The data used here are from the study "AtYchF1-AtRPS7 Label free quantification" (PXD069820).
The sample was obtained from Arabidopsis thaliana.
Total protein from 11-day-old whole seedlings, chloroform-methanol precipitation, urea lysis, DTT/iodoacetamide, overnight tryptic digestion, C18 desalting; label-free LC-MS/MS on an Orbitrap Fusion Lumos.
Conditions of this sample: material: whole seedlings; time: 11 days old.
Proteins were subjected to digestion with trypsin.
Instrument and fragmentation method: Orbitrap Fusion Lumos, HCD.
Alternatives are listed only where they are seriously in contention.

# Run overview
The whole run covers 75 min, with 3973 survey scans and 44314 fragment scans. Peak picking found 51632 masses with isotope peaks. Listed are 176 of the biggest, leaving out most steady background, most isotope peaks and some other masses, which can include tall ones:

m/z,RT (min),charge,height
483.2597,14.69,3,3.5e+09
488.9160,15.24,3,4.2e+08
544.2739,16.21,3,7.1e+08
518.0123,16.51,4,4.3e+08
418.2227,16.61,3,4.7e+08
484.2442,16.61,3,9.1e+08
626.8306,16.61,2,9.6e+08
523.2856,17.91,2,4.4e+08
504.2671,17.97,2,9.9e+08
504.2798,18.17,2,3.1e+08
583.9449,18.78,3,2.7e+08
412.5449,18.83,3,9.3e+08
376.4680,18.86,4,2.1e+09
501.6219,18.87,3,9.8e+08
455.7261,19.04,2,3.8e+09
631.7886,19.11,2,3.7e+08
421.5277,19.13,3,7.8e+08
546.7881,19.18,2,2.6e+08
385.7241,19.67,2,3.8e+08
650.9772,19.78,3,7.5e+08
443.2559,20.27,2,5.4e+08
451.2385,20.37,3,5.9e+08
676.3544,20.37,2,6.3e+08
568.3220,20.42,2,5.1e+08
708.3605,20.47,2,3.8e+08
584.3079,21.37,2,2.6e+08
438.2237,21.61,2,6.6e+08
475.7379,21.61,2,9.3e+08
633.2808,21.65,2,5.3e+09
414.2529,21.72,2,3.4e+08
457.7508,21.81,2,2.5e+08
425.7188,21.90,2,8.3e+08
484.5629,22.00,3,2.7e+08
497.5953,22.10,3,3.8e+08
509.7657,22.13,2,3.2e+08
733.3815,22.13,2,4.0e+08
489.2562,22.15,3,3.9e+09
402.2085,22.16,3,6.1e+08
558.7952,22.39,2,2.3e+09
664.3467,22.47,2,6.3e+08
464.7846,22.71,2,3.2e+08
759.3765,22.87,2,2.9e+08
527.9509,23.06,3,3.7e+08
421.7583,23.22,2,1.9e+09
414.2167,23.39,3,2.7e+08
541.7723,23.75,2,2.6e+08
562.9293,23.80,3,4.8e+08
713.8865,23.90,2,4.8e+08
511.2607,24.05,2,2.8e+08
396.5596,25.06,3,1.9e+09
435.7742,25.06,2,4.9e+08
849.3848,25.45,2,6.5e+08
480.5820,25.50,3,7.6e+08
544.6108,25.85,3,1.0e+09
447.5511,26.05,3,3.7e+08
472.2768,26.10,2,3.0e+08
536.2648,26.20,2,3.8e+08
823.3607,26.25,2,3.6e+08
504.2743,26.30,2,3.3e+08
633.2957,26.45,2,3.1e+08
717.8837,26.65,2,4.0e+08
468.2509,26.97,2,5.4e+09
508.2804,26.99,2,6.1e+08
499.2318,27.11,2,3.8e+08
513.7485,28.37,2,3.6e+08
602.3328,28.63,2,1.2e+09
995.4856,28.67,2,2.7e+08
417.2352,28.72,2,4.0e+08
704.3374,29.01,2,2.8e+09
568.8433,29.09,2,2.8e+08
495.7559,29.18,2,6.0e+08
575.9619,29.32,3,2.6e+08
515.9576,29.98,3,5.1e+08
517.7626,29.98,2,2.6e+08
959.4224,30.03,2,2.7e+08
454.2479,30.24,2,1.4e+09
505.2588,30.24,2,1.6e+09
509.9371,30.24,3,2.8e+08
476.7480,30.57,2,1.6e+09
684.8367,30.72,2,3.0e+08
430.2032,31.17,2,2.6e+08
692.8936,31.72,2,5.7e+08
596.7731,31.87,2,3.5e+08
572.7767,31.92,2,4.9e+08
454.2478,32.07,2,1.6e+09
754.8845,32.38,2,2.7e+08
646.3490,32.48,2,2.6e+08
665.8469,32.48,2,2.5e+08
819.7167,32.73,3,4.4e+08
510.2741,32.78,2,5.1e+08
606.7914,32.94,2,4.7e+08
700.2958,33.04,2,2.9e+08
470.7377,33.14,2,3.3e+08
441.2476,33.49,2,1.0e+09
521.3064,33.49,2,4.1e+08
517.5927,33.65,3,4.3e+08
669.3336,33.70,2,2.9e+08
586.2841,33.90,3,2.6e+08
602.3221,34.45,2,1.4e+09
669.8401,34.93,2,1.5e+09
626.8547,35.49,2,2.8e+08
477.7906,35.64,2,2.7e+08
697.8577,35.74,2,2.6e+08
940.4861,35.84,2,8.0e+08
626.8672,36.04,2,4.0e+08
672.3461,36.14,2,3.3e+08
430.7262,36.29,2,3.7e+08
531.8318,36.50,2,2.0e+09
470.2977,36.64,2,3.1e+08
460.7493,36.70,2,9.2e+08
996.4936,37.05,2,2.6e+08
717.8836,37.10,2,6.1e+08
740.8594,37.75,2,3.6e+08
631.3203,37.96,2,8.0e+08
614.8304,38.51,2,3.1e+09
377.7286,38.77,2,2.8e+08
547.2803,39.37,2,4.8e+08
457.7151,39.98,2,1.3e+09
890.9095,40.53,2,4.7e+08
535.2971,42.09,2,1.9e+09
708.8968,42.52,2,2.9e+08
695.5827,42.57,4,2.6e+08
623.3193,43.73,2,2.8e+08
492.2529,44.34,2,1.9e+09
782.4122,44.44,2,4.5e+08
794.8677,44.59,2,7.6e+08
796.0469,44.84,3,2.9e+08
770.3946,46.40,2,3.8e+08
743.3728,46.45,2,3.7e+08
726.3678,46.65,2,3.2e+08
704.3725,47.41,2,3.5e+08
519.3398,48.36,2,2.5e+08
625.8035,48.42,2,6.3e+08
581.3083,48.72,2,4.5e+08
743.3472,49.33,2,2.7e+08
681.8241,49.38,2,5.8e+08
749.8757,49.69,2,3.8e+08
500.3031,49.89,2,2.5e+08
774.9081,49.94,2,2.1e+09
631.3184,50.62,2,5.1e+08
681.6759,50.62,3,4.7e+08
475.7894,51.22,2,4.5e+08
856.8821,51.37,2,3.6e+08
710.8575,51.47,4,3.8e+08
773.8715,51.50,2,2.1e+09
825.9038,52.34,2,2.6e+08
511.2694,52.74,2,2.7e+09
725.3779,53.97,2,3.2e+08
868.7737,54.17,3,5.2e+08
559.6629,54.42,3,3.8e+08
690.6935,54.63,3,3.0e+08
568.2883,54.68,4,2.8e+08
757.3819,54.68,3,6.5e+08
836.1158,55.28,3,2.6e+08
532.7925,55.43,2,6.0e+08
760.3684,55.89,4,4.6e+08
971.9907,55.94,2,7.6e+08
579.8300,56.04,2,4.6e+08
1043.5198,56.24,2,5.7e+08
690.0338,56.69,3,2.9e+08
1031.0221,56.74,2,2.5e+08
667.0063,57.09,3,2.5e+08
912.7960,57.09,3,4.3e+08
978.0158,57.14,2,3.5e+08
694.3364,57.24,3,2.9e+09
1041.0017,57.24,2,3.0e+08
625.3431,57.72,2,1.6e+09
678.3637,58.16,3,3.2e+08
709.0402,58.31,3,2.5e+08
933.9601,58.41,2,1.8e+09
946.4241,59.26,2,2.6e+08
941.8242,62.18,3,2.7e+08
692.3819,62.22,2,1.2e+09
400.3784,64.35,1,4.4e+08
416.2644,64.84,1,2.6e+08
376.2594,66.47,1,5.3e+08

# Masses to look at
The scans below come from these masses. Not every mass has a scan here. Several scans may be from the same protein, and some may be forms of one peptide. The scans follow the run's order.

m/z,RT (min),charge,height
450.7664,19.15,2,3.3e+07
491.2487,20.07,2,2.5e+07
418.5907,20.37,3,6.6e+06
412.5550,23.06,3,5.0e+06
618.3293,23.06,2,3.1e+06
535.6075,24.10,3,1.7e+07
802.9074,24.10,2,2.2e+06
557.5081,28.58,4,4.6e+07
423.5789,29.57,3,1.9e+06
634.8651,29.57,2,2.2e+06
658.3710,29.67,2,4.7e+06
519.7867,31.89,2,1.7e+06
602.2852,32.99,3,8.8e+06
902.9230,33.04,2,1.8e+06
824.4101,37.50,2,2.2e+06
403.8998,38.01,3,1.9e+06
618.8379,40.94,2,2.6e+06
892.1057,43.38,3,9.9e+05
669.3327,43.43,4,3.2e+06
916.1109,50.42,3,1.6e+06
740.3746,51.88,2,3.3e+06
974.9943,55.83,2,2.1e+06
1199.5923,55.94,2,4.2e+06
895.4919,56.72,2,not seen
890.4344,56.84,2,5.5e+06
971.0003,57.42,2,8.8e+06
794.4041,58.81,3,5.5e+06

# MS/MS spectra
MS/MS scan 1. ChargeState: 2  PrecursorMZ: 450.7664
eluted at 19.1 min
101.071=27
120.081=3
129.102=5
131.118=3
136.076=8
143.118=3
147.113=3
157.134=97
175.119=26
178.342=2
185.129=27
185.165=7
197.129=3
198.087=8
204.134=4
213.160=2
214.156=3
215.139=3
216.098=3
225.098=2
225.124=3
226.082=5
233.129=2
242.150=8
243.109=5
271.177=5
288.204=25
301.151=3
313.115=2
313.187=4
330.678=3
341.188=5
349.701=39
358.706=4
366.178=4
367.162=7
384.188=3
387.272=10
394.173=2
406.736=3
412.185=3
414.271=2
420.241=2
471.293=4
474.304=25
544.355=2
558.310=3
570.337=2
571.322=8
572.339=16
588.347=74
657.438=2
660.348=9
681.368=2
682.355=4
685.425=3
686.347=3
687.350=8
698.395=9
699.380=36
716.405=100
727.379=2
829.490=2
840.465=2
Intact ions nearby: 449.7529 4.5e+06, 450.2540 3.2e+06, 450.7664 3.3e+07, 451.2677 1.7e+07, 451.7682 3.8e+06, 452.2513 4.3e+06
Call: ALQNSVLR (secure)
Fragment annotation: 101.07 [imm. Q]; 157.13 [a2+]; 175.12 [y1+]; 185.13 [b2+]; 185.17 [internal VL-CO]; 213.16 [internal VL]; 214.16 [internal LQ-CO]; 242.15 [internal LQ]; 243.11 [internal QN]; 271.18 [y2-NH3+]; 288.20 [y2+]; 301.15 [internal NSV]; 313.19 [b3+]; 349.70 [y6-H2O++]; 358.71 [y6++]; 387.27 [y3+]; 406.74 [y7-NH3++]; 474.30 [y4+]; 570.34 [y5-H2O+]; 571.32 [y5-NH3+]; 588.35 [y5+]; 698.40 [y6-H2O+]; 699.38 [y6-NH3+]; 716.41 [y6+]; 829.49 [y7+]

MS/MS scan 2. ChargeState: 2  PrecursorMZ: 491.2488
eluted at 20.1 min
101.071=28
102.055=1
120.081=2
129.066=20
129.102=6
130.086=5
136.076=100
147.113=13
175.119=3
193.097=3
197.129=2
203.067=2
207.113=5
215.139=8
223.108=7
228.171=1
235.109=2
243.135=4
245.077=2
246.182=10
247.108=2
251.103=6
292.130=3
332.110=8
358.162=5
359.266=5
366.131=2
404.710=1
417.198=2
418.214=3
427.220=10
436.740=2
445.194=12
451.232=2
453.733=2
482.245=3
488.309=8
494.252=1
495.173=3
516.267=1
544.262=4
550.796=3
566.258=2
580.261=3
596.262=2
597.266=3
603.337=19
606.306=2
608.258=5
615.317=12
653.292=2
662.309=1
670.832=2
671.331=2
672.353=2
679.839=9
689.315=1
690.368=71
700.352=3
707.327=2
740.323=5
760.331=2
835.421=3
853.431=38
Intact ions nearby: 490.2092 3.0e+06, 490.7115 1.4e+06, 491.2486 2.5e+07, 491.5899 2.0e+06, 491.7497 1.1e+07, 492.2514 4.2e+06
Call: GAYSDELVK (secure)
Fragment annotation: 101.07 [a2+]; 102.06 [imm. E]; 129.07 [b2+]; 129.10 [y1-H2O+]; 130.09 [y1-NH3+]; 136.08 [imm. Y]; 147.11 [y1+]; 203.07 [internal SD]; 207.11 [internal AY-CO]; 215.14 [internal EL-CO]; 223.11 [internal YS-CO]; 228.17 [y2-H2O+]; 235.11 [internal AY]; 243.14 [internal EL]; 245.08 [internal DE]; 246.18 [y2+]; 251.10 [internal YS]; 292.13 [b3+]; 332.11 [internal SDE]; 358.16 [internal DEL]; 359.27 [y3+]; 366.13 [internal YSD]; 418.21 [y7-H2O++]; 427.22 [y7++]; 445.19 [internal SDEL]; 453.73 [y8-H2O++]; 482.25 [precursor-H2O++]; 488.31 [y4+]; 495.17 [internal YSDE]; 603.34 [y5+]; 672.35 [y6-H2O+]; 690.37 [y6+]; 835.42 [y7-H2O+]; 853.43 [y7+]

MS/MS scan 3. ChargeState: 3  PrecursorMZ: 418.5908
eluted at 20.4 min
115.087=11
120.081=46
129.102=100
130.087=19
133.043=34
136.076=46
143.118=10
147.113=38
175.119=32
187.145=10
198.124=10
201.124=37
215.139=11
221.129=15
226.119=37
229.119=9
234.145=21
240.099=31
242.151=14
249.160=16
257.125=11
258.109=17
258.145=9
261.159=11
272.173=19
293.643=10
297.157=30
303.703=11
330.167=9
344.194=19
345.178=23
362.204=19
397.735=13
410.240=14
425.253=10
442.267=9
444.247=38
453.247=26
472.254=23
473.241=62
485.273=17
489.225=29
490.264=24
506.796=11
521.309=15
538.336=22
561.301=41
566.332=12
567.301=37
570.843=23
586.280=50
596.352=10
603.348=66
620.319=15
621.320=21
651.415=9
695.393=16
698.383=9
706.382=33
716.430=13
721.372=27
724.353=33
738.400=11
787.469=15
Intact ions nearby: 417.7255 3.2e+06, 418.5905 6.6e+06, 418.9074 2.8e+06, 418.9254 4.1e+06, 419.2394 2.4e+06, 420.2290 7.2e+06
Call: IKPQALLQQSK (secure)
Fragment annotation: 129.10 [y1-H2O+]; 130.09 [y1-NH3+]; 147.11 [y1+]; 234.15 [y2+]; 261.16 [b5-NH3++]; 297.16 [internal PQA]; 344.19 [y3-H2O+]; 345.18 [y3-NH3+]; 362.20 [y3+]; 410.24 [internal PQAL]; 425.25 [internal KPQA]; 472.25 [y4-H2O+]; 473.24 [y4-NH3+]; 490.26 [y4+]; 506.80 [y9++]; 521.31 [b5-NH3+]; 538.34 [b5+]; 570.84 [y10++]; 603.35 [y5+]; 651.42 [b6+]; 716.43 [y6+]; 787.47 [y7+]

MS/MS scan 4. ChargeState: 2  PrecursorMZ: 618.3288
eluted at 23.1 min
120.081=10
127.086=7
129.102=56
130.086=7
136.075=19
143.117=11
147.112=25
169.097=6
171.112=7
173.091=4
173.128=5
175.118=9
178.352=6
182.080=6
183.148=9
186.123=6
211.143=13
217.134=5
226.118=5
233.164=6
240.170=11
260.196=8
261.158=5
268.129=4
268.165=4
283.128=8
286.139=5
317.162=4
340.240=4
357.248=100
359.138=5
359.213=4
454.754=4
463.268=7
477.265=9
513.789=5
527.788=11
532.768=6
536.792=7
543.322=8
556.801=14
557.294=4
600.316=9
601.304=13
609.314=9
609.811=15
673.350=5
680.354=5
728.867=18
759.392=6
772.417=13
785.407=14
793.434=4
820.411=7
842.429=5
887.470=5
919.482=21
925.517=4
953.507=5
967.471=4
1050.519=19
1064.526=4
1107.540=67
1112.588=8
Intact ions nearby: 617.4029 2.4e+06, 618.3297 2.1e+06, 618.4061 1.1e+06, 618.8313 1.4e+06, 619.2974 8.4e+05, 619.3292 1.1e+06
Call: KGMFVK[+42.0470]GYTY (probable)
Fragment annotation: 120.08 [imm. F]; 136.08 [imm. Y]; 169.10 [b2-NH3+]; 182.08 [y1+]; 186.12 [b2+]; 283.13 [y2+]; 317.16 [b3+]; 477.27 [b8++]; 527.79 [b9++]; 609.31 [precursor-H2O++]; 609.81 [precursor-NH3++]; 673.35 [y5+]; 772.42 [y6+]; 919.48 [y7+]; 953.51 [b8+]; 1050.52 [y8+]; 1107.54 [y9+]

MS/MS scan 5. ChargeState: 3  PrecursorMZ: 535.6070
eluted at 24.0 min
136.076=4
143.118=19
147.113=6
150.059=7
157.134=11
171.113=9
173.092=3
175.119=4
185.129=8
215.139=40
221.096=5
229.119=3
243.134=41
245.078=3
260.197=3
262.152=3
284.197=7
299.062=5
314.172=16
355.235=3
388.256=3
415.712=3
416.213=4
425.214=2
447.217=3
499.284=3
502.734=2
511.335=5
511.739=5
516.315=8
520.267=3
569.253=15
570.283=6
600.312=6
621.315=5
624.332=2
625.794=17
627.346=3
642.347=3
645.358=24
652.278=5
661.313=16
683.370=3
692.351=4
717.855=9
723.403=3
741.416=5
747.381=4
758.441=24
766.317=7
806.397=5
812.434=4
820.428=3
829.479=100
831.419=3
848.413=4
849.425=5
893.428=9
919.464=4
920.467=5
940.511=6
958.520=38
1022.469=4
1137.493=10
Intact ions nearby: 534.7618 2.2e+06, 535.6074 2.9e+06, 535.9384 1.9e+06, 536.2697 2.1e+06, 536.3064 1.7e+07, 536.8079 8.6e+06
Call: GILAIDESNATC[+57.0215]GKR (secure)
Fragment annotation: 143.12 [a2+]; 171.11 [b2+]; 175.12 [y1+]; 284.20 [b3+]; 355.24 [b4+]; 447.22 [y8++]; 502.73 [y9-H2O++]; 511.74 [y9++]; 520.27 [y4+]; 569.25 [y10++]; 621.32 [y5+]; 625.79 [y11++]; 661.31 [y12++]; 692.35 [y6+]; 717.86 [y13++]; 806.40 [y7+]; 893.43 [y8+]; 1022.47 [y9+]; 1137.49 [y10+]

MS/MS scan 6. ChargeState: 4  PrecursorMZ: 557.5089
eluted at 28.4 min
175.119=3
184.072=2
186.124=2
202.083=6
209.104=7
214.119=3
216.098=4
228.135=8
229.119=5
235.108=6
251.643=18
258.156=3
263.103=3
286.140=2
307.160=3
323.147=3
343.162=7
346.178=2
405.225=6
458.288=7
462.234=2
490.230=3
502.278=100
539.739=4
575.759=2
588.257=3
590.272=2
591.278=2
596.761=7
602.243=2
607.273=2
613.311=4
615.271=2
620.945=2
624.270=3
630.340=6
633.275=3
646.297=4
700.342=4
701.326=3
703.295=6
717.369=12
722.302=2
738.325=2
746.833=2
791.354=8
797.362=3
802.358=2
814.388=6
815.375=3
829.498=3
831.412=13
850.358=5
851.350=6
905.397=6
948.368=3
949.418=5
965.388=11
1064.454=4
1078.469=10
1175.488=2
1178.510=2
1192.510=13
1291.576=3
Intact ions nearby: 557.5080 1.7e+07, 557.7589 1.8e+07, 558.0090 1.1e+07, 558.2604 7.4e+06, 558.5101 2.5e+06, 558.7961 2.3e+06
Call: VTTNSGEQFKGDTPSAC[+57.0215]WNK (uncertain)
Fragment annotation: 539.74 [y9++]; 607.27 [y4+]; 624.27 [b12-NH3++]; 802.36 [b16-NH3++]; 1064.45 [y19++]; 1078.47 [y9+]

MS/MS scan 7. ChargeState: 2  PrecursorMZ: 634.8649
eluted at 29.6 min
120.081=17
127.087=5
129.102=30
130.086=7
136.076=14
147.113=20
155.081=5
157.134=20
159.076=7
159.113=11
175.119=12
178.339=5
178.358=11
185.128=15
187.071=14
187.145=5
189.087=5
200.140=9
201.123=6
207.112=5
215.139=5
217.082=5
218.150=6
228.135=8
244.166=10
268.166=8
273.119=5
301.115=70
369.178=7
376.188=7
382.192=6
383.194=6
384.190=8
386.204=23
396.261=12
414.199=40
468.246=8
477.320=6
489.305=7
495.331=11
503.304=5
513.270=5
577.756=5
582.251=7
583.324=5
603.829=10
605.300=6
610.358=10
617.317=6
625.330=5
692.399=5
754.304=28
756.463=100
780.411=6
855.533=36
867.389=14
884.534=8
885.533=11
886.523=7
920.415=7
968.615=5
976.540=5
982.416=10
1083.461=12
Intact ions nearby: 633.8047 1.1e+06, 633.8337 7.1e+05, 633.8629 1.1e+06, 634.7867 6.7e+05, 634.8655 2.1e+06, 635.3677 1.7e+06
Call: DANIVPGIKVDK (secure)
Fragment annotation: 127.09 [internal PG-CO]; 129.10 [y1-H2O+]; 130.09 [y1-NH3+]; 147.11 [y1+]; 155.08 [internal PG]; 159.08 [a2+]; 187.07 [b2+]; 200.14 [internal NI-CO]; 228.14 [internal NI]; 268.17 [internal PGI]; 273.12 [a3+]; 301.12 [b3+]; 386.20 [a4+]; 396.26 [internal PGIK]; 414.20 [b4+]; 489.31 [y4+]; 495.33 [internal PGIKV]; 513.27 [b5+]; 610.36 [internal PGIKVD]; 756.46 [y7+]; 855.53 [y8+]; 968.62 [y9+]

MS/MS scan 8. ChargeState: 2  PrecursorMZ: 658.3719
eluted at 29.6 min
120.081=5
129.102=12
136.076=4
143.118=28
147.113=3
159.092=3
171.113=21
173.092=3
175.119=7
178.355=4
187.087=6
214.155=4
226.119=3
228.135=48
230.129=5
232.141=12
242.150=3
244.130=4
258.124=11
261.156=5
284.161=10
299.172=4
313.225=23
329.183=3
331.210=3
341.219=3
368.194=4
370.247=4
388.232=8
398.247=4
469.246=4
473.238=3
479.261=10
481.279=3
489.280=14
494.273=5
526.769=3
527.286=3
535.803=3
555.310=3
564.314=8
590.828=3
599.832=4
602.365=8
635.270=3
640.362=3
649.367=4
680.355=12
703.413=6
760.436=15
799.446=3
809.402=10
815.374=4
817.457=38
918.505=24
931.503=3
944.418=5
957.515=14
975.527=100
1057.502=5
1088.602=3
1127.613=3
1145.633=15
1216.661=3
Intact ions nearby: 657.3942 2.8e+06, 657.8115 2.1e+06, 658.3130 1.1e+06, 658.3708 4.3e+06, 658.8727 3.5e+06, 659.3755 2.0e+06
Call: VAGIGTGGTITGVGR (secure)
Fragment annotation: 143.12 [a2+]; 171.11 [b2+]; 175.12 [y1+]; 228.14 [b3+]; 232.14 [y2+]; 242.15 [internal AGI]; 299.17 [internal AGIG]; 313.23 [a4+]; 329.18 [internal GIGT]; 331.21 [y3+]; 341.22 [b4+]; 388.23 [y4+]; 479.26 [y11-H2O++]; 481.28 [b6-H2O+]; 489.28 [y5+]; 535.80 [y12-H2O++]; 564.31 [y13-H2O++]; 599.83 [y14-H2O++]; 602.37 [y6+]; 649.37 [precursor-H2O++]; 703.41 [y7+]; 760.44 [y8+]; 799.45 [y9-H2O+]; 817.46 [y9+]; 918.51 [y10+]; 957.52 [y11-H2O+]; 975.53 [y11+]; 1088.60 [y12+]; 1127.61 [y13-H2O+]; 1145.63 [y13+]; 1216.66 [y14+]

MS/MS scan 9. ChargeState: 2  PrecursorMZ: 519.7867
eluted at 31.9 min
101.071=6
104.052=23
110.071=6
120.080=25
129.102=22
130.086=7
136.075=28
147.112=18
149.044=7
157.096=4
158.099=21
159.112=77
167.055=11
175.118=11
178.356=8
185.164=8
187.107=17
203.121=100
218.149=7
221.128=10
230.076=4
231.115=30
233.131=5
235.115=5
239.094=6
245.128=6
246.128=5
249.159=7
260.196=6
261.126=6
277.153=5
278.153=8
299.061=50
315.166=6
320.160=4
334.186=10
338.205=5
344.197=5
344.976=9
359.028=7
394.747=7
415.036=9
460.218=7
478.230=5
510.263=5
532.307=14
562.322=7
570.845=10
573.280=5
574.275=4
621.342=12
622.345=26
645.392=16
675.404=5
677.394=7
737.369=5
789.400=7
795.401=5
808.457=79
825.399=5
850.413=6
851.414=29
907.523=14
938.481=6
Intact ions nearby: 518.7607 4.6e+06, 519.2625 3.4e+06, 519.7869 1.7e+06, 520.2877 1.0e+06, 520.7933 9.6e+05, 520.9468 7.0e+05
Call: MVYLNSIAK (secure)
Fragment annotation: 104.05 [imm. M]; 129.10 [y1-H2O+]; 130.09 [y1-NH3+]; 136.08 [imm. Y]; 147.11 [y1+]; 203.12 [a2+]; 218.15 [y2+]; 231.12 [b2+]; 315.17 [internal LNS]; 478.23 [internal YLNS]; 532.31 [y5+]; 645.39 [y6+]; 808.46 [y7+]; 907.52 [y8+]

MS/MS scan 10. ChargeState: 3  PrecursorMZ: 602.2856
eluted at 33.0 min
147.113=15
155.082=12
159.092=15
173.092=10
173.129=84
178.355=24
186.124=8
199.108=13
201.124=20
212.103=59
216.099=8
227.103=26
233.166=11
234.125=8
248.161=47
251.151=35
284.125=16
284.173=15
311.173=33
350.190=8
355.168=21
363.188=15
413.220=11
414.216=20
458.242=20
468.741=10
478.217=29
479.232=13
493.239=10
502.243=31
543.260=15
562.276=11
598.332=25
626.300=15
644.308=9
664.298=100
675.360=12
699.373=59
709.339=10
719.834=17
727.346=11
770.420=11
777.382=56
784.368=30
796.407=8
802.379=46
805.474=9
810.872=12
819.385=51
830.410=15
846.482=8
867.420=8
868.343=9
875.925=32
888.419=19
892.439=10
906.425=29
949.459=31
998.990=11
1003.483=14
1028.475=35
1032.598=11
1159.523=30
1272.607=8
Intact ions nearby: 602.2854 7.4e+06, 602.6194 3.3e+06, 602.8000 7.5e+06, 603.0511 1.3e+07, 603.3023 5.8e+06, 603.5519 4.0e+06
Call: IHYETTGPEIWDDTK (secure)
Fragment annotation: 147.11 [y1+]; 155.08 [internal GP]; 159.09 [imm. W]; 173.09 [y3-H2O++]; 199.11 [internal PE-CO]; 227.10 [internal PE]; 248.16 [y2+]; 251.15 [b2+]; 284.13 [internal GPE]; 363.19 [y3+]; 414.22 [b3+]; 478.22 [y4+]; 493.24 [y8-H2O++]; 502.24 [y8++]; 543.26 [b4+]; 562.28 [b10-H2O++]; 626.30 [b5-H2O+]; 644.31 [b5+]; 664.30 [y5+]; 727.35 [b6-H2O+]; 777.38 [y6+]; 784.37 [b7-H2O+]; 802.38 [b7+]; 888.42 [y7-H2O+]; 906.43 [y7+]; 1003.48 [y8+]; 1028.48 [b9+]

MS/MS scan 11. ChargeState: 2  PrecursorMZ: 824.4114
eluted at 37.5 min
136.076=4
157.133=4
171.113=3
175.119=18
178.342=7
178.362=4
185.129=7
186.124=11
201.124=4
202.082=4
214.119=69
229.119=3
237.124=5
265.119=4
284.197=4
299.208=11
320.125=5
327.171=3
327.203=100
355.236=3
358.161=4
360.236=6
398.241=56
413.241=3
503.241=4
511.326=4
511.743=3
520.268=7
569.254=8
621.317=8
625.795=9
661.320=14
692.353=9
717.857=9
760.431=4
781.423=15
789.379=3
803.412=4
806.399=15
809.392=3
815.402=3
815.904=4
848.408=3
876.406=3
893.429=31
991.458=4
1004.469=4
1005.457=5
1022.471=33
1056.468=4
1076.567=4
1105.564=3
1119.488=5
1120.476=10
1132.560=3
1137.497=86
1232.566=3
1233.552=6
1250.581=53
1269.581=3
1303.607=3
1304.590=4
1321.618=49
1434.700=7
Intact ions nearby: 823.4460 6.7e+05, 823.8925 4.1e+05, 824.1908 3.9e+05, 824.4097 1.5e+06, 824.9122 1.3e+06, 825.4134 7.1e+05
Against scan 5, this peptide measures about 43.01 Da heavier. The peaks in common include that scan's y8+, y9+, y9++, y10+, y10++, y11++, y12++ and y13++. Moved by the same mass: that scan's b2+ to 214.12, b3+ to 327.20, b4+ to 398.24.
Call: [+43.0058]-GILAIDESNATC[+57.0215]GKR (probable)
Fragment annotation: 157.13 [internal LA-CO]; 175.12 [y1+]; 185.13 [internal LA]; 186.12 [a2+]; 201.12 [internal ID-CO]; 202.08 [internal SN]; 214.12 [b2+]; 229.12 [internal ID]; 299.21 [a3+]; 327.20 [b3+]; 358.16 [internal IDE]; 360.24 [y3+]; 398.24 [b4+]; 413.24 [internal LAID]; 503.24 [y4-NH3+]; 511.33 [b5+]; 511.74 [y9++]; 520.27 [y4+]; 569.25 [y10++]; 621.32 [y5+]; 625.80 [y11++]; 661.32 [y12++]; 692.35 [y6+]; 717.86 [y13++]; 806.40 [y7+]; 815.40 [precursor-H2O++]; 815.90 [precursor-NH3++]; 876.41 [y8-NH3+]; 893.43 [y8+]; 1004.47 [y9-H2O+]; 1022.47 [y9+]; 1119.49 [y10-H2O+]; 1120.48 [y10-NH3+]; 1137.50 [y10+]; 1232.57 [y11-H2O+]; 1233.55 [y11-NH3+]; 1250.58 [y11+]; 1303.61 [y12-H2O+]; 1304.59 [y12-NH3+]; 1321.62 [y12+]; 1434.70 [y13+]

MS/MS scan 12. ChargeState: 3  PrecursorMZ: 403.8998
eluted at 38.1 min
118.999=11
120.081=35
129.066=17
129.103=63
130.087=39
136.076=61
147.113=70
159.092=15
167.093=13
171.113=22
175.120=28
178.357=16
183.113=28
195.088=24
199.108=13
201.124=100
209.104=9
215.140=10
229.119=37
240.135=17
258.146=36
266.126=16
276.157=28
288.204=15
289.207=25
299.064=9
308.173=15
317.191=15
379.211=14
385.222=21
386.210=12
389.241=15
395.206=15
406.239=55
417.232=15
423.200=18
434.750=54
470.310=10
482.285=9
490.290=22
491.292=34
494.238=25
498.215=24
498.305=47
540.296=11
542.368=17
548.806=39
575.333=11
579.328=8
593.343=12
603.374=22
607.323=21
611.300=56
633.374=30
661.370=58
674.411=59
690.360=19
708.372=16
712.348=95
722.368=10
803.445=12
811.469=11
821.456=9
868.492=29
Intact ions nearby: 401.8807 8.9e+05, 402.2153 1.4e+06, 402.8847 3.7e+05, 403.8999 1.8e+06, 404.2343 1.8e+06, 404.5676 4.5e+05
Call: LDLGHALTLEK (secure)
Fragment annotation: 129.10 [y1-H2O+]; 130.09 [y1-NH3+]; 147.11 [y1+]; 167.09 [internal GH-CO]; 171.11 [internal LG]; 195.09 [internal GH]; 201.12 [a2+]; 209.10 [internal HA]; 215.14 [internal LT]; 229.12 [b2+]; 258.15 [y2-H2O+]; 266.13 [internal GHA]; 276.16 [y2+]; 308.17 [internal LGH]; 379.21 [internal LGHA]; 389.24 [y3+]; 406.24 [y7++]; 423.20 [internal DLGH]; 434.75 [y8++]; 482.29 [y9-H2O++]; 490.29 [y4+]; 491.29 [y9++]; 540.30 [y10-NH3++]; 548.81 [y10++]; 579.33 [a6+]; 603.37 [y5+]; 607.32 [b6+]; 674.41 [y6+]; 803.45 [b8-H2O+]; 811.47 [y7+]; 821.46 [b8+]; 868.49 [y8+]

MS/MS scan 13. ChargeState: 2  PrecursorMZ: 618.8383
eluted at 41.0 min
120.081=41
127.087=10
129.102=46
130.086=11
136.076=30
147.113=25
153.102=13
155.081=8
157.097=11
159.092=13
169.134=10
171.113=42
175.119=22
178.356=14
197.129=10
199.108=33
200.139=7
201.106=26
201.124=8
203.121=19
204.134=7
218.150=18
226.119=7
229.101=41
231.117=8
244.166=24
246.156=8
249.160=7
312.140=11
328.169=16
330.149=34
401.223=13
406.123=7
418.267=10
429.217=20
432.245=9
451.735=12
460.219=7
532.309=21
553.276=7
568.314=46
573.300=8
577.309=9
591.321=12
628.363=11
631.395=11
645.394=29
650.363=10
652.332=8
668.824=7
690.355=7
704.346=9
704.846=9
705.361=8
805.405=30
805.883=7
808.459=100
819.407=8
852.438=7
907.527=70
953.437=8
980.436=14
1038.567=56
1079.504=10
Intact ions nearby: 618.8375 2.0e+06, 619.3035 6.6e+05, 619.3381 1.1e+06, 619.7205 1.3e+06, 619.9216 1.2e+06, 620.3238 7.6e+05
Against scan 9, this peptide measures about 198.10 Da heavier. The peaks in common include that scan's y1+, y2+, y5+, y6+, y7+ and y8+. Moved by the same mass: that scan's b2+ to 429.22 (b4+ here).
Call: TPMVYLNSIAK (secure)
Fragment annotation: 129.10 [y1-H2O+]; 130.09 [y1-NH3+]; 136.08 [imm. Y]; 147.11 [y1+]; 171.11 [a2+]; 199.11 [b2+]; 200.14 [y2-H2O+]; 201.11 [internal PM-CO]; 201.12 [y2-NH3+]; 203.12 [internal MV-CO]; 218.15 [y2+]; 229.10 [internal PM]; 231.12 [internal MV]; 312.14 [b3-H2O+]; 328.17 [internal PMV]; 330.15 [b3+]; 401.22 [a4+]; 418.27 [y4+]; 429.22 [b4+]; 532.31 [y5+]; 568.31 [y10++]; 628.36 [y6-NH3+]; 645.39 [y6+]; 705.36 [b6+]; 808.46 [y7+]; 819.41 [b7+]; 907.53 [y8+]; 1038.57 [y9+]

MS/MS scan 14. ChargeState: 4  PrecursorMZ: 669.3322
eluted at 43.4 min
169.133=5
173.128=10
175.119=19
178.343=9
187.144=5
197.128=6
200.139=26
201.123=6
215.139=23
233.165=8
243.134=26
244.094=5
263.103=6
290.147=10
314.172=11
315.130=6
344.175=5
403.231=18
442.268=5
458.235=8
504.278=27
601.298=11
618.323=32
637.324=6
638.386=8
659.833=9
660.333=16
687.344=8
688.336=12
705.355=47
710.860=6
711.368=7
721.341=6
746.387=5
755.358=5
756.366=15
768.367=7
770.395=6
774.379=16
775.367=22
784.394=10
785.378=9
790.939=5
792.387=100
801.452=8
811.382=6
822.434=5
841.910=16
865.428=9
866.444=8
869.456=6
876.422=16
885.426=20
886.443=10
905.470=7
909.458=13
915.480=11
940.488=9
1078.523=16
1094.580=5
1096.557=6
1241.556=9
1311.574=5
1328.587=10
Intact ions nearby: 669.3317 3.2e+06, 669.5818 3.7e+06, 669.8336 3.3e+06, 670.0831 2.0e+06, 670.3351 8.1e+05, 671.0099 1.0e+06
Call: IEAKPVYNKDDFFDSLSSNTIDR (secure)
Fragment annotation: 169.13 [internal PV-CO]; 173.13 [internal SL-CO]; 175.12 [y1+]; 197.13 [internal PV]; 200.14 [internal AK]; 201.12 [internal SL]; 215.14 [a2+]; 243.13 [b2+]; 263.10 [internal DF]; 290.15 [y2+]; 314.17 [b3+]; 344.18 [y6-H2O++]; 403.23 [y3+]; 442.27 [b4+]; 504.28 [y4+]; 601.30 [y5-NH3+]; 618.32 [y5+]; 637.32 [b11++]; 638.39 [b6+]; 687.34 [y6-H2O+]; 705.36 [y6+]; 710.86 [b12++]; 711.37 [b12++ M+1]; 774.38 [y7-H2O+]; 775.37 [y7-NH3+]; 784.39 [b13++]; 792.39 [y7+]; 801.45 [b7+]; 841.91 [b14++]; 876.42 [b15-H2O++]; 885.43 [b15++]; 905.47 [y8+]

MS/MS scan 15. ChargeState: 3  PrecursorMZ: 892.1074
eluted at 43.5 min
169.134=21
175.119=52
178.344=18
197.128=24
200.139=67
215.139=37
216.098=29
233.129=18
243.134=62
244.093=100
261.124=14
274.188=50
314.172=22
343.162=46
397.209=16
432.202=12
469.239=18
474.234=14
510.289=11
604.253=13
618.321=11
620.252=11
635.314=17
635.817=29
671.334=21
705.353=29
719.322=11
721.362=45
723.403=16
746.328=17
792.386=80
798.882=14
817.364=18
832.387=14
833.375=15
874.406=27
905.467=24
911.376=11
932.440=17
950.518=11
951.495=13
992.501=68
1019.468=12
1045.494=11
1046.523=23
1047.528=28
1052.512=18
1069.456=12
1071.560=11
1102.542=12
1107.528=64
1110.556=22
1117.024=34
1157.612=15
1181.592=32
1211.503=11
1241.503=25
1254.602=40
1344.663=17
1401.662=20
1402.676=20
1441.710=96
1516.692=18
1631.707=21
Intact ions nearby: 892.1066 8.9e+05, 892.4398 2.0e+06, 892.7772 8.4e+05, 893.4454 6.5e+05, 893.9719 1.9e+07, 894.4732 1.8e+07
Same neutral mass as scan 14, at another charge and at about the same time. Recurring here: scan 14's b2+, b3+, y1+, y5+, y6+, y7+ and y8+.
Call: IEAKPVYNKDDFFDSLSSNTIDR (secure)
Fragment annotation: 175.12 [y1+]; 215.14 [a2+]; 243.13 [b2+]; 314.17 [b3+]; 474.23 [internal PVYN]; 618.32 [y5+]; 705.35 [y6+]; 792.39 [y7+]; 905.47 [y8+]; 992.50 [y9+]; 1107.53 [y10+]; 1117.02 [y19++]; 1254.60 [y11+]; 1401.66 [y12+]; 1402.68 [y12+ M+1]; 1516.69 [y13+]; 1631.71 [y14+]

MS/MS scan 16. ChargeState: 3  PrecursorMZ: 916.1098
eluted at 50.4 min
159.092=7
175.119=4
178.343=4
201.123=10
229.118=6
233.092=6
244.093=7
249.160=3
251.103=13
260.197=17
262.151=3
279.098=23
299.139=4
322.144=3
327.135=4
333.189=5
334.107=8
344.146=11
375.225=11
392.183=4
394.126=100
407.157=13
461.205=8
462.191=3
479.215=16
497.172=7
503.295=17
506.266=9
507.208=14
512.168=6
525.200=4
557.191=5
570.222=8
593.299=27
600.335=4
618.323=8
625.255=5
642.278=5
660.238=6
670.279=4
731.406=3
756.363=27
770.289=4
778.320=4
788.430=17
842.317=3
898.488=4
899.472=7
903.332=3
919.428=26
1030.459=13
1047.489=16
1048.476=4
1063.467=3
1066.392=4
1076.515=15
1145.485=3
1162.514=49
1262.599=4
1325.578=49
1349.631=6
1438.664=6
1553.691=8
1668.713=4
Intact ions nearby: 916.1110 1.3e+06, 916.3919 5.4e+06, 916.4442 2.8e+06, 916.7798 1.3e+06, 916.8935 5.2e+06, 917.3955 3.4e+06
Call: VDKGLSPLAGSNEESWC[+57.0215]QGLDGLASR (probable)
Fragment annotation: 159.09 [imm. W]; 175.12 [y1+]; 262.15 [y2+]; 333.19 [y3+]; 503.30 [y5+]; 600.34 [b6+]; 618.32 [y6+]; 731.41 [y7+]; 788.43 [y8+]; 1076.52 [y10+]; 1262.60 [y11+]; 1349.63 [y12+]
Probable second peptide in the scan: YDDLYDQYYSMDIK [z=2] - 260.20 [y2+]; 279.10 [b2+]; 375.23 [y3+]; 394.13 [b3+]; 506.27 [y4+]; 507.21 [b4+]; 593.30 [y5+]; 756.36 [y6+]; 919.43 [y7+]; 1047.49 [y8+]; 1162.51 [y9+]; 1325.58 [y10+]; 1438.66 [y11+]; 1553.69 [y12+]; 1668.71 [y13+]

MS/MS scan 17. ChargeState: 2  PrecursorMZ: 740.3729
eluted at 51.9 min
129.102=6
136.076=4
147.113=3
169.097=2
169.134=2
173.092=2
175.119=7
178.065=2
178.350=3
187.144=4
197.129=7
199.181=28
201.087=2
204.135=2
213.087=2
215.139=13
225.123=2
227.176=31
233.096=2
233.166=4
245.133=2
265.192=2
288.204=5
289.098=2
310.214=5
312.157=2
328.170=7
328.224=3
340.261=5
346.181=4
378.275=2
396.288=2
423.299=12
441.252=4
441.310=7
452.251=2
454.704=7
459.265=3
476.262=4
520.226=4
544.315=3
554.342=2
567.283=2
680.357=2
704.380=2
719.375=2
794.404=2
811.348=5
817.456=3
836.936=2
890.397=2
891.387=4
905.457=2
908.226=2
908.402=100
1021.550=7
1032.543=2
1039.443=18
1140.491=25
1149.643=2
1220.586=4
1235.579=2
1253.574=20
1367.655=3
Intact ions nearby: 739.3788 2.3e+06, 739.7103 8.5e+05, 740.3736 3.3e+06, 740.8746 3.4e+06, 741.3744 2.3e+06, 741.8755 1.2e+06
Call: LILTMPASMSMER (secure)
Fragment annotation: 169.10 [internal PA]; 175.12 [y1+]; 187.14 [internal LT-CO]; 197.13 [internal LT-H2O]; 199.18 [a2+]; 215.14 [internal LT]; 227.18 [b2+]; 233.10 [internal TM]; 310.21 [internal ILT-H2O]; 328.17 [internal LTM-H2O]; 328.22 [internal ILT]; 340.26 [b3+]; 346.18 [internal LTM]; 423.30 [b4-H2O+]; 441.31 [b4+]; 454.70 [y8++]; 459.27 [internal ILTM]; 520.23 [y9++]; 554.34 [b5-H2O+]; 811.35 [y7+]; 890.40 [y8-H2O+]; 908.40 [y8+]; 1039.44 [y9+]; 1140.49 [y10+]; 1253.57 [y11+]

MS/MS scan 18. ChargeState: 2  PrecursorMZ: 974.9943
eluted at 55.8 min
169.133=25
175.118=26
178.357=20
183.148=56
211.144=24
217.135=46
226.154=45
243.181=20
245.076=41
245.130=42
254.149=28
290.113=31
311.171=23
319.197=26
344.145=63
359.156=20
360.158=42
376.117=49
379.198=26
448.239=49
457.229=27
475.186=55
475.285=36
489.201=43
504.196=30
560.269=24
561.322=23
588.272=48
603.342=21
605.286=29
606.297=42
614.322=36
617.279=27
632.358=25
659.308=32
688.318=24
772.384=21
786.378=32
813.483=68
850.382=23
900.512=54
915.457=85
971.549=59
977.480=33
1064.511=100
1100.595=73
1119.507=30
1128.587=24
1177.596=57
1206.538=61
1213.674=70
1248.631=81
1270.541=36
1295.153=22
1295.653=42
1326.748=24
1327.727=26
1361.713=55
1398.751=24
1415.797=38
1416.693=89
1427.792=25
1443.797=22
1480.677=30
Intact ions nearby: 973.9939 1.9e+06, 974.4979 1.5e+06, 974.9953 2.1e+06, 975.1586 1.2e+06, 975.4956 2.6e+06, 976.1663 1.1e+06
Call: IMDEVIAISSEEAIETAK (secure)
Fragment annotation: 217.14 [a2+]; 245.13 [b2+]; 319.20 [y3+]; 344.15 [internal DEV]; 360.16 [b3+]; 376.12 [internal MDE]; 448.24 [y4+]; 457.23 [internal DEVI]; 475.19 [internal MDEV]; 489.20 [b4+]; 561.32 [y5+]; 588.27 [b5+]; 632.36 [y6+]; 772.38 [b7+]; 977.48 [y9+]; 1064.51 [y10+]; 1177.60 [y11+]; 1248.63 [y12+]; 1361.71 [y13+]

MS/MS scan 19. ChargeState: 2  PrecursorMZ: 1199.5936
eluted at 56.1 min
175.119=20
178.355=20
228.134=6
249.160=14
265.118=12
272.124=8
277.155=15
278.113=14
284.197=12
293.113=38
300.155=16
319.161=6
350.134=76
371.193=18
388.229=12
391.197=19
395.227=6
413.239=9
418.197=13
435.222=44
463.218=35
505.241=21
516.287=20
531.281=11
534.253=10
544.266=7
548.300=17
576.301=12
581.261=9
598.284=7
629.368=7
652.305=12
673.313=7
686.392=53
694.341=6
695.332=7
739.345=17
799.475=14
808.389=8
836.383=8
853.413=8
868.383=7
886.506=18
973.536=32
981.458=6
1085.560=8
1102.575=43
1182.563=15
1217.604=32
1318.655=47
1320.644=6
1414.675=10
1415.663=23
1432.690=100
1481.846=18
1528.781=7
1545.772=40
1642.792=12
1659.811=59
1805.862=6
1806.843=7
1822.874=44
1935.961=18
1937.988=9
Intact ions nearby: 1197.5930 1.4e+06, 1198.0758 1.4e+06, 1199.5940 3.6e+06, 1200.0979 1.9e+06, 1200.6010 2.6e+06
Call: YEGILYNINTDESSIGLQNVR (secure)
Fragment annotation: 175.12 [y1+]; 228.13 [internal NI]; 249.16 [internal LY-CO]; 265.12 [a2+]; 277.16 [internal LY]; 278.11 [internal YN]; 284.20 [internal GIL]; 293.11 [b2+]; 300.16 [internal EGI]; 350.13 [b3+]; 388.23 [y3+]; 391.20 [internal LYN]; 413.24 [internal EGIL]; 435.22 [a4+]; 463.22 [b4+]; 505.24 [internal YNIN]; 516.29 [y4+]; 576.30 [b5+]; 629.37 [y5+]; 686.39 [y6+]; 799.48 [y7+]; 836.38 [b7-NH3+]; 853.41 [b7+]; 886.51 [y8+]; 973.54 [y9+]; 1085.56 [y10-NH3+]; 1102.58 [y10+]; 1217.60 [y11+]; 1318.66 [y12+]; 1414.68 [y13-H2O+]; 1415.66 [y13-NH3+]; 1432.69 [y13+]; 1528.78 [y14-NH3+]; 1545.77 [y14+]; 1642.79 [y15-NH3+]; 1659.81 [y15+]; 1805.86 [y16-NH3+]; 1822.87 [y16+]; 1935.96 [y17+]

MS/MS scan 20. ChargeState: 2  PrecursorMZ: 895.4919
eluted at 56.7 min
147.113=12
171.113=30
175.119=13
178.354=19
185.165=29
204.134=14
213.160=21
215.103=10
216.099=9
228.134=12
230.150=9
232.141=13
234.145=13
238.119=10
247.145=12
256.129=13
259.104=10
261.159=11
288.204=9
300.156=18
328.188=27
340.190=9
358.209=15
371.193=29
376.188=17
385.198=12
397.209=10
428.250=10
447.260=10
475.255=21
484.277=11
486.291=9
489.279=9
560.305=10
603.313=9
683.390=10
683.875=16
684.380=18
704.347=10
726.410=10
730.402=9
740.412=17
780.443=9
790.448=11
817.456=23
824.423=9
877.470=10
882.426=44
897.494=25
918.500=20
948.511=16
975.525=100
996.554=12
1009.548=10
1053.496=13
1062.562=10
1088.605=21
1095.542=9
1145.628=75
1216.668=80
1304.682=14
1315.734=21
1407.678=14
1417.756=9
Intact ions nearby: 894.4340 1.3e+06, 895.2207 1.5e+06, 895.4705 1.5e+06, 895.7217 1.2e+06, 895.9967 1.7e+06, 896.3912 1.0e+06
Relative to scan 8, this peptide measures about 474.24 Da heavier. Recurring here: that scan's y2+, y5+, y9+, y10+, y11+, y12+, y13+ and y14+.
Call: VDIFVAGIGTGGTITGVGR (secure)
Fragment annotation: 175.12 [y1+]; 215.10 [b2+]; 216.10 [internal GTG]; 228.13 [internal VAG]; 232.14 [y2+]; 328.19 [b3+]; 376.19 [internal DIF]; 447.26 [a4+]; 475.26 [b4+]; 489.28 [y5+]; 817.46 [y9+]; 918.50 [y10+]; 975.53 [y11+]; 1088.61 [y12+]; 1145.63 [y13+]; 1216.67 [y14+]; 1315.73 [y15+]

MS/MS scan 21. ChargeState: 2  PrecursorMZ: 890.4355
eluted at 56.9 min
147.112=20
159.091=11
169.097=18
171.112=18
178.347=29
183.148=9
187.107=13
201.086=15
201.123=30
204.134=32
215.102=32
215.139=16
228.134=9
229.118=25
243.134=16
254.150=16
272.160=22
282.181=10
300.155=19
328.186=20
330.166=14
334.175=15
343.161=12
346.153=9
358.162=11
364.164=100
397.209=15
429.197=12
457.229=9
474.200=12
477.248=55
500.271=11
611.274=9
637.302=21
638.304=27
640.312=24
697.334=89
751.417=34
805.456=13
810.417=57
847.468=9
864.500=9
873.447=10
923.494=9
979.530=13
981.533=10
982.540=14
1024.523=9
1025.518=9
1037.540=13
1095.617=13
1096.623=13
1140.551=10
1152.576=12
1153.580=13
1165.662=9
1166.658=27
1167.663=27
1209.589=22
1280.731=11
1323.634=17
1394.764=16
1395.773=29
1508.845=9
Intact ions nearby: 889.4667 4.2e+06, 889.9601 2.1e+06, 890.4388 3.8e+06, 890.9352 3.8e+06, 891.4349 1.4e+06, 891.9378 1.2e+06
Call: VDLENGDNILGYIC[+57.0215]GK (secure)
Fragment annotation: 147.11 [y1+]; 171.11 [internal LG]; 187.11 [a2+]; 201.12 [internal DL-CO]; 204.13 [y2+]; 215.10 [b2+]; 215.14 [internal LE-CO]; 228.13 [internal NI]; 229.12 [internal DL]; 243.13 [internal LE]; 328.19 [b3+]; 334.18 [internal LGY]; 343.16 [internal DNI]; 346.15 [y3-H2O+]; 358.16 [internal DLE]; 364.16 [y3+]; 457.23 [b4+]; 477.25 [y4+]; 640.31 [y5+]; 697.33 [y6+]; 810.42 [y7+]; 923.49 [y8+]; 1037.54 [y9+]; 1140.55 [b11+]; 1152.58 [y10+]; 1153.58 [y10+ M+1]; 1209.59 [y11+]; 1323.63 [y12+]

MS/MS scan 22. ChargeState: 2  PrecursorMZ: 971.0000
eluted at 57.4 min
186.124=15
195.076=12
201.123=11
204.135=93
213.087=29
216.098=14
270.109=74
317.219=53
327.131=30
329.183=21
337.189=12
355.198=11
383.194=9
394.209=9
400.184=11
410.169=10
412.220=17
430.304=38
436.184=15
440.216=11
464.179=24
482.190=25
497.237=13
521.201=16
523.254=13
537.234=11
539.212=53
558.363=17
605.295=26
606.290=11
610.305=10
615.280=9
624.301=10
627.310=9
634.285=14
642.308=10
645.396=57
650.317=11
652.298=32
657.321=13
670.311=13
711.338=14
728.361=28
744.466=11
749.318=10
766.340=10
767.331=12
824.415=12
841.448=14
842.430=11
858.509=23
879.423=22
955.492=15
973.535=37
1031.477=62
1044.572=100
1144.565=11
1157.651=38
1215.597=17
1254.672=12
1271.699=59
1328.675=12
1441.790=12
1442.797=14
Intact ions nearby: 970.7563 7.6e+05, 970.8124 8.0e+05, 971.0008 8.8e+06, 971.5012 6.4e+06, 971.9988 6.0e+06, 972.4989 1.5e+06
Call: ETGPDGLNIADNVSQLIGK (secure)
Fragment annotation: 186.12 [y2-H2O+]; 204.14 [y2+]; 213.09 [b2-H2O+]; 216.10 [internal SQ]; 270.11 [b3-H2O+]; 317.22 [y3+]; 327.13 [internal GPDG]; 329.18 [internal SQL]; 383.19 [internal PDGL]; 400.18 [internal DGLN]; 430.30 [y4+]; 482.19 [b5-H2O+]; 497.24 [internal PDGLN]; 539.21 [b6-H2O+]; 558.36 [y5+]; 642.31 [a7+]; 645.40 [y6+]; 652.30 [b7-H2O+]; 670.31 [b7+]; 744.47 [y7+]; 766.34 [b8-H2O+]; 767.33 [b8-NH3+]; 858.51 [y8+]; 879.42 [b9-H2O+]; 973.54 [y9+]; 1044.57 [y10+]; 1157.65 [y11+]; 1254.67 [y12-NH3+]; 1271.70 [y12+]

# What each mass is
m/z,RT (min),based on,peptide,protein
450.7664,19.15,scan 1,ALQNSVLR,FBA3
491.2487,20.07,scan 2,GAYSDELVK,FBA3
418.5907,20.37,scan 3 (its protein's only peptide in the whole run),IKPQALLQQSK,CYP21-3 (rests on one peptide)
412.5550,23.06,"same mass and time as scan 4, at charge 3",KGMFVK[+42.0470]GYTY,FBA3
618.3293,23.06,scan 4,KGMFVK[+42.0470]GYTY,FBA3
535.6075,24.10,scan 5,GILAIDESNATC[+57.0215]GKR,FBA3
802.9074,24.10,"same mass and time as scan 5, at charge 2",GILAIDESNATC[+57.0215]GKR,FBA3
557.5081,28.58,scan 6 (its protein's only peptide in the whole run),VTTNSGEQFKGDTPSAC[+57.0215]WNK (only a guess),"ATX2, if the peptide is right (rests on one peptide)"
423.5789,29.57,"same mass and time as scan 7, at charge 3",DANIVPGIKVDK,FBA3
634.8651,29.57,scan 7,DANIVPGIKVDK,FBA3
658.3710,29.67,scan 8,VAGIGTGGTITGVGR,OASC (or a close relative)
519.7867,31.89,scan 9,MVYLNSIAK,OASC
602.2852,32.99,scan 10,IHYETTGPEIWDDTK,OASC
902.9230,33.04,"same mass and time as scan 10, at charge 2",IHYETTGPEIWDDTK,OASC
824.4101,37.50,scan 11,[+43.0058]-GILAIDESNATC[+57.0215]GKR,FBA3
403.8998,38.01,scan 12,LDLGHALTLEK,ECHIA
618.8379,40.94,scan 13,TPMVYLNSIAK,OASC
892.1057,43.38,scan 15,IEAKPVYNKDDFFDSLSSNTIDR,DCP5
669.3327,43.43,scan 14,IEAKPVYNKDDFFDSLSSNTIDR,DCP5
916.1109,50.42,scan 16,VDKGLSPLAGSNEESWC[+57.0215]QGLDGLASR,FBA3
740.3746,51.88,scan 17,LILTMPASMSMER,OASC
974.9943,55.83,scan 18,IMDEVIAISSEEAIETAK,OASC
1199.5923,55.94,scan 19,YEGILYNINTDESSIGLQNVR,DCP5
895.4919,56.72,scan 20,VDIFVAGIGTGGTITGVGR,OASC
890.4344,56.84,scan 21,VDLENGDNILGYIC[+57.0215]GK,At4g11175
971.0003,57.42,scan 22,ETGPDGLNIADNVSQLIGK,OASC
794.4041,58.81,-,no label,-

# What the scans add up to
- Scans 1, 2, 4, 5, 7, 11 and 16: 6 peptides of Fructose-bisphosphate aldolase 3, chloroplastic (FBA3, Q9ZU52). These scans cover residues 42-50, 61-75, 131-165, 333-340 and 382-391 of its 391 residues.
- Scans 8, 9, 10, 13, 17, 18, 20 and 22: 8 peptides of Cysteine synthase, mitochondrial (OASC, Q43725). These scans cover residues 105-134, 201-213, 264-278, 281-299 and 347-364 of its 430 residues. 1 of the peptides could also come from a close relative.
- Scans 14, 15 and 19: 2 peptides of Protein decapping 5 (DCP5, Q9C658). These scans cover residues 32-52 and 508-530 of its 611 residues.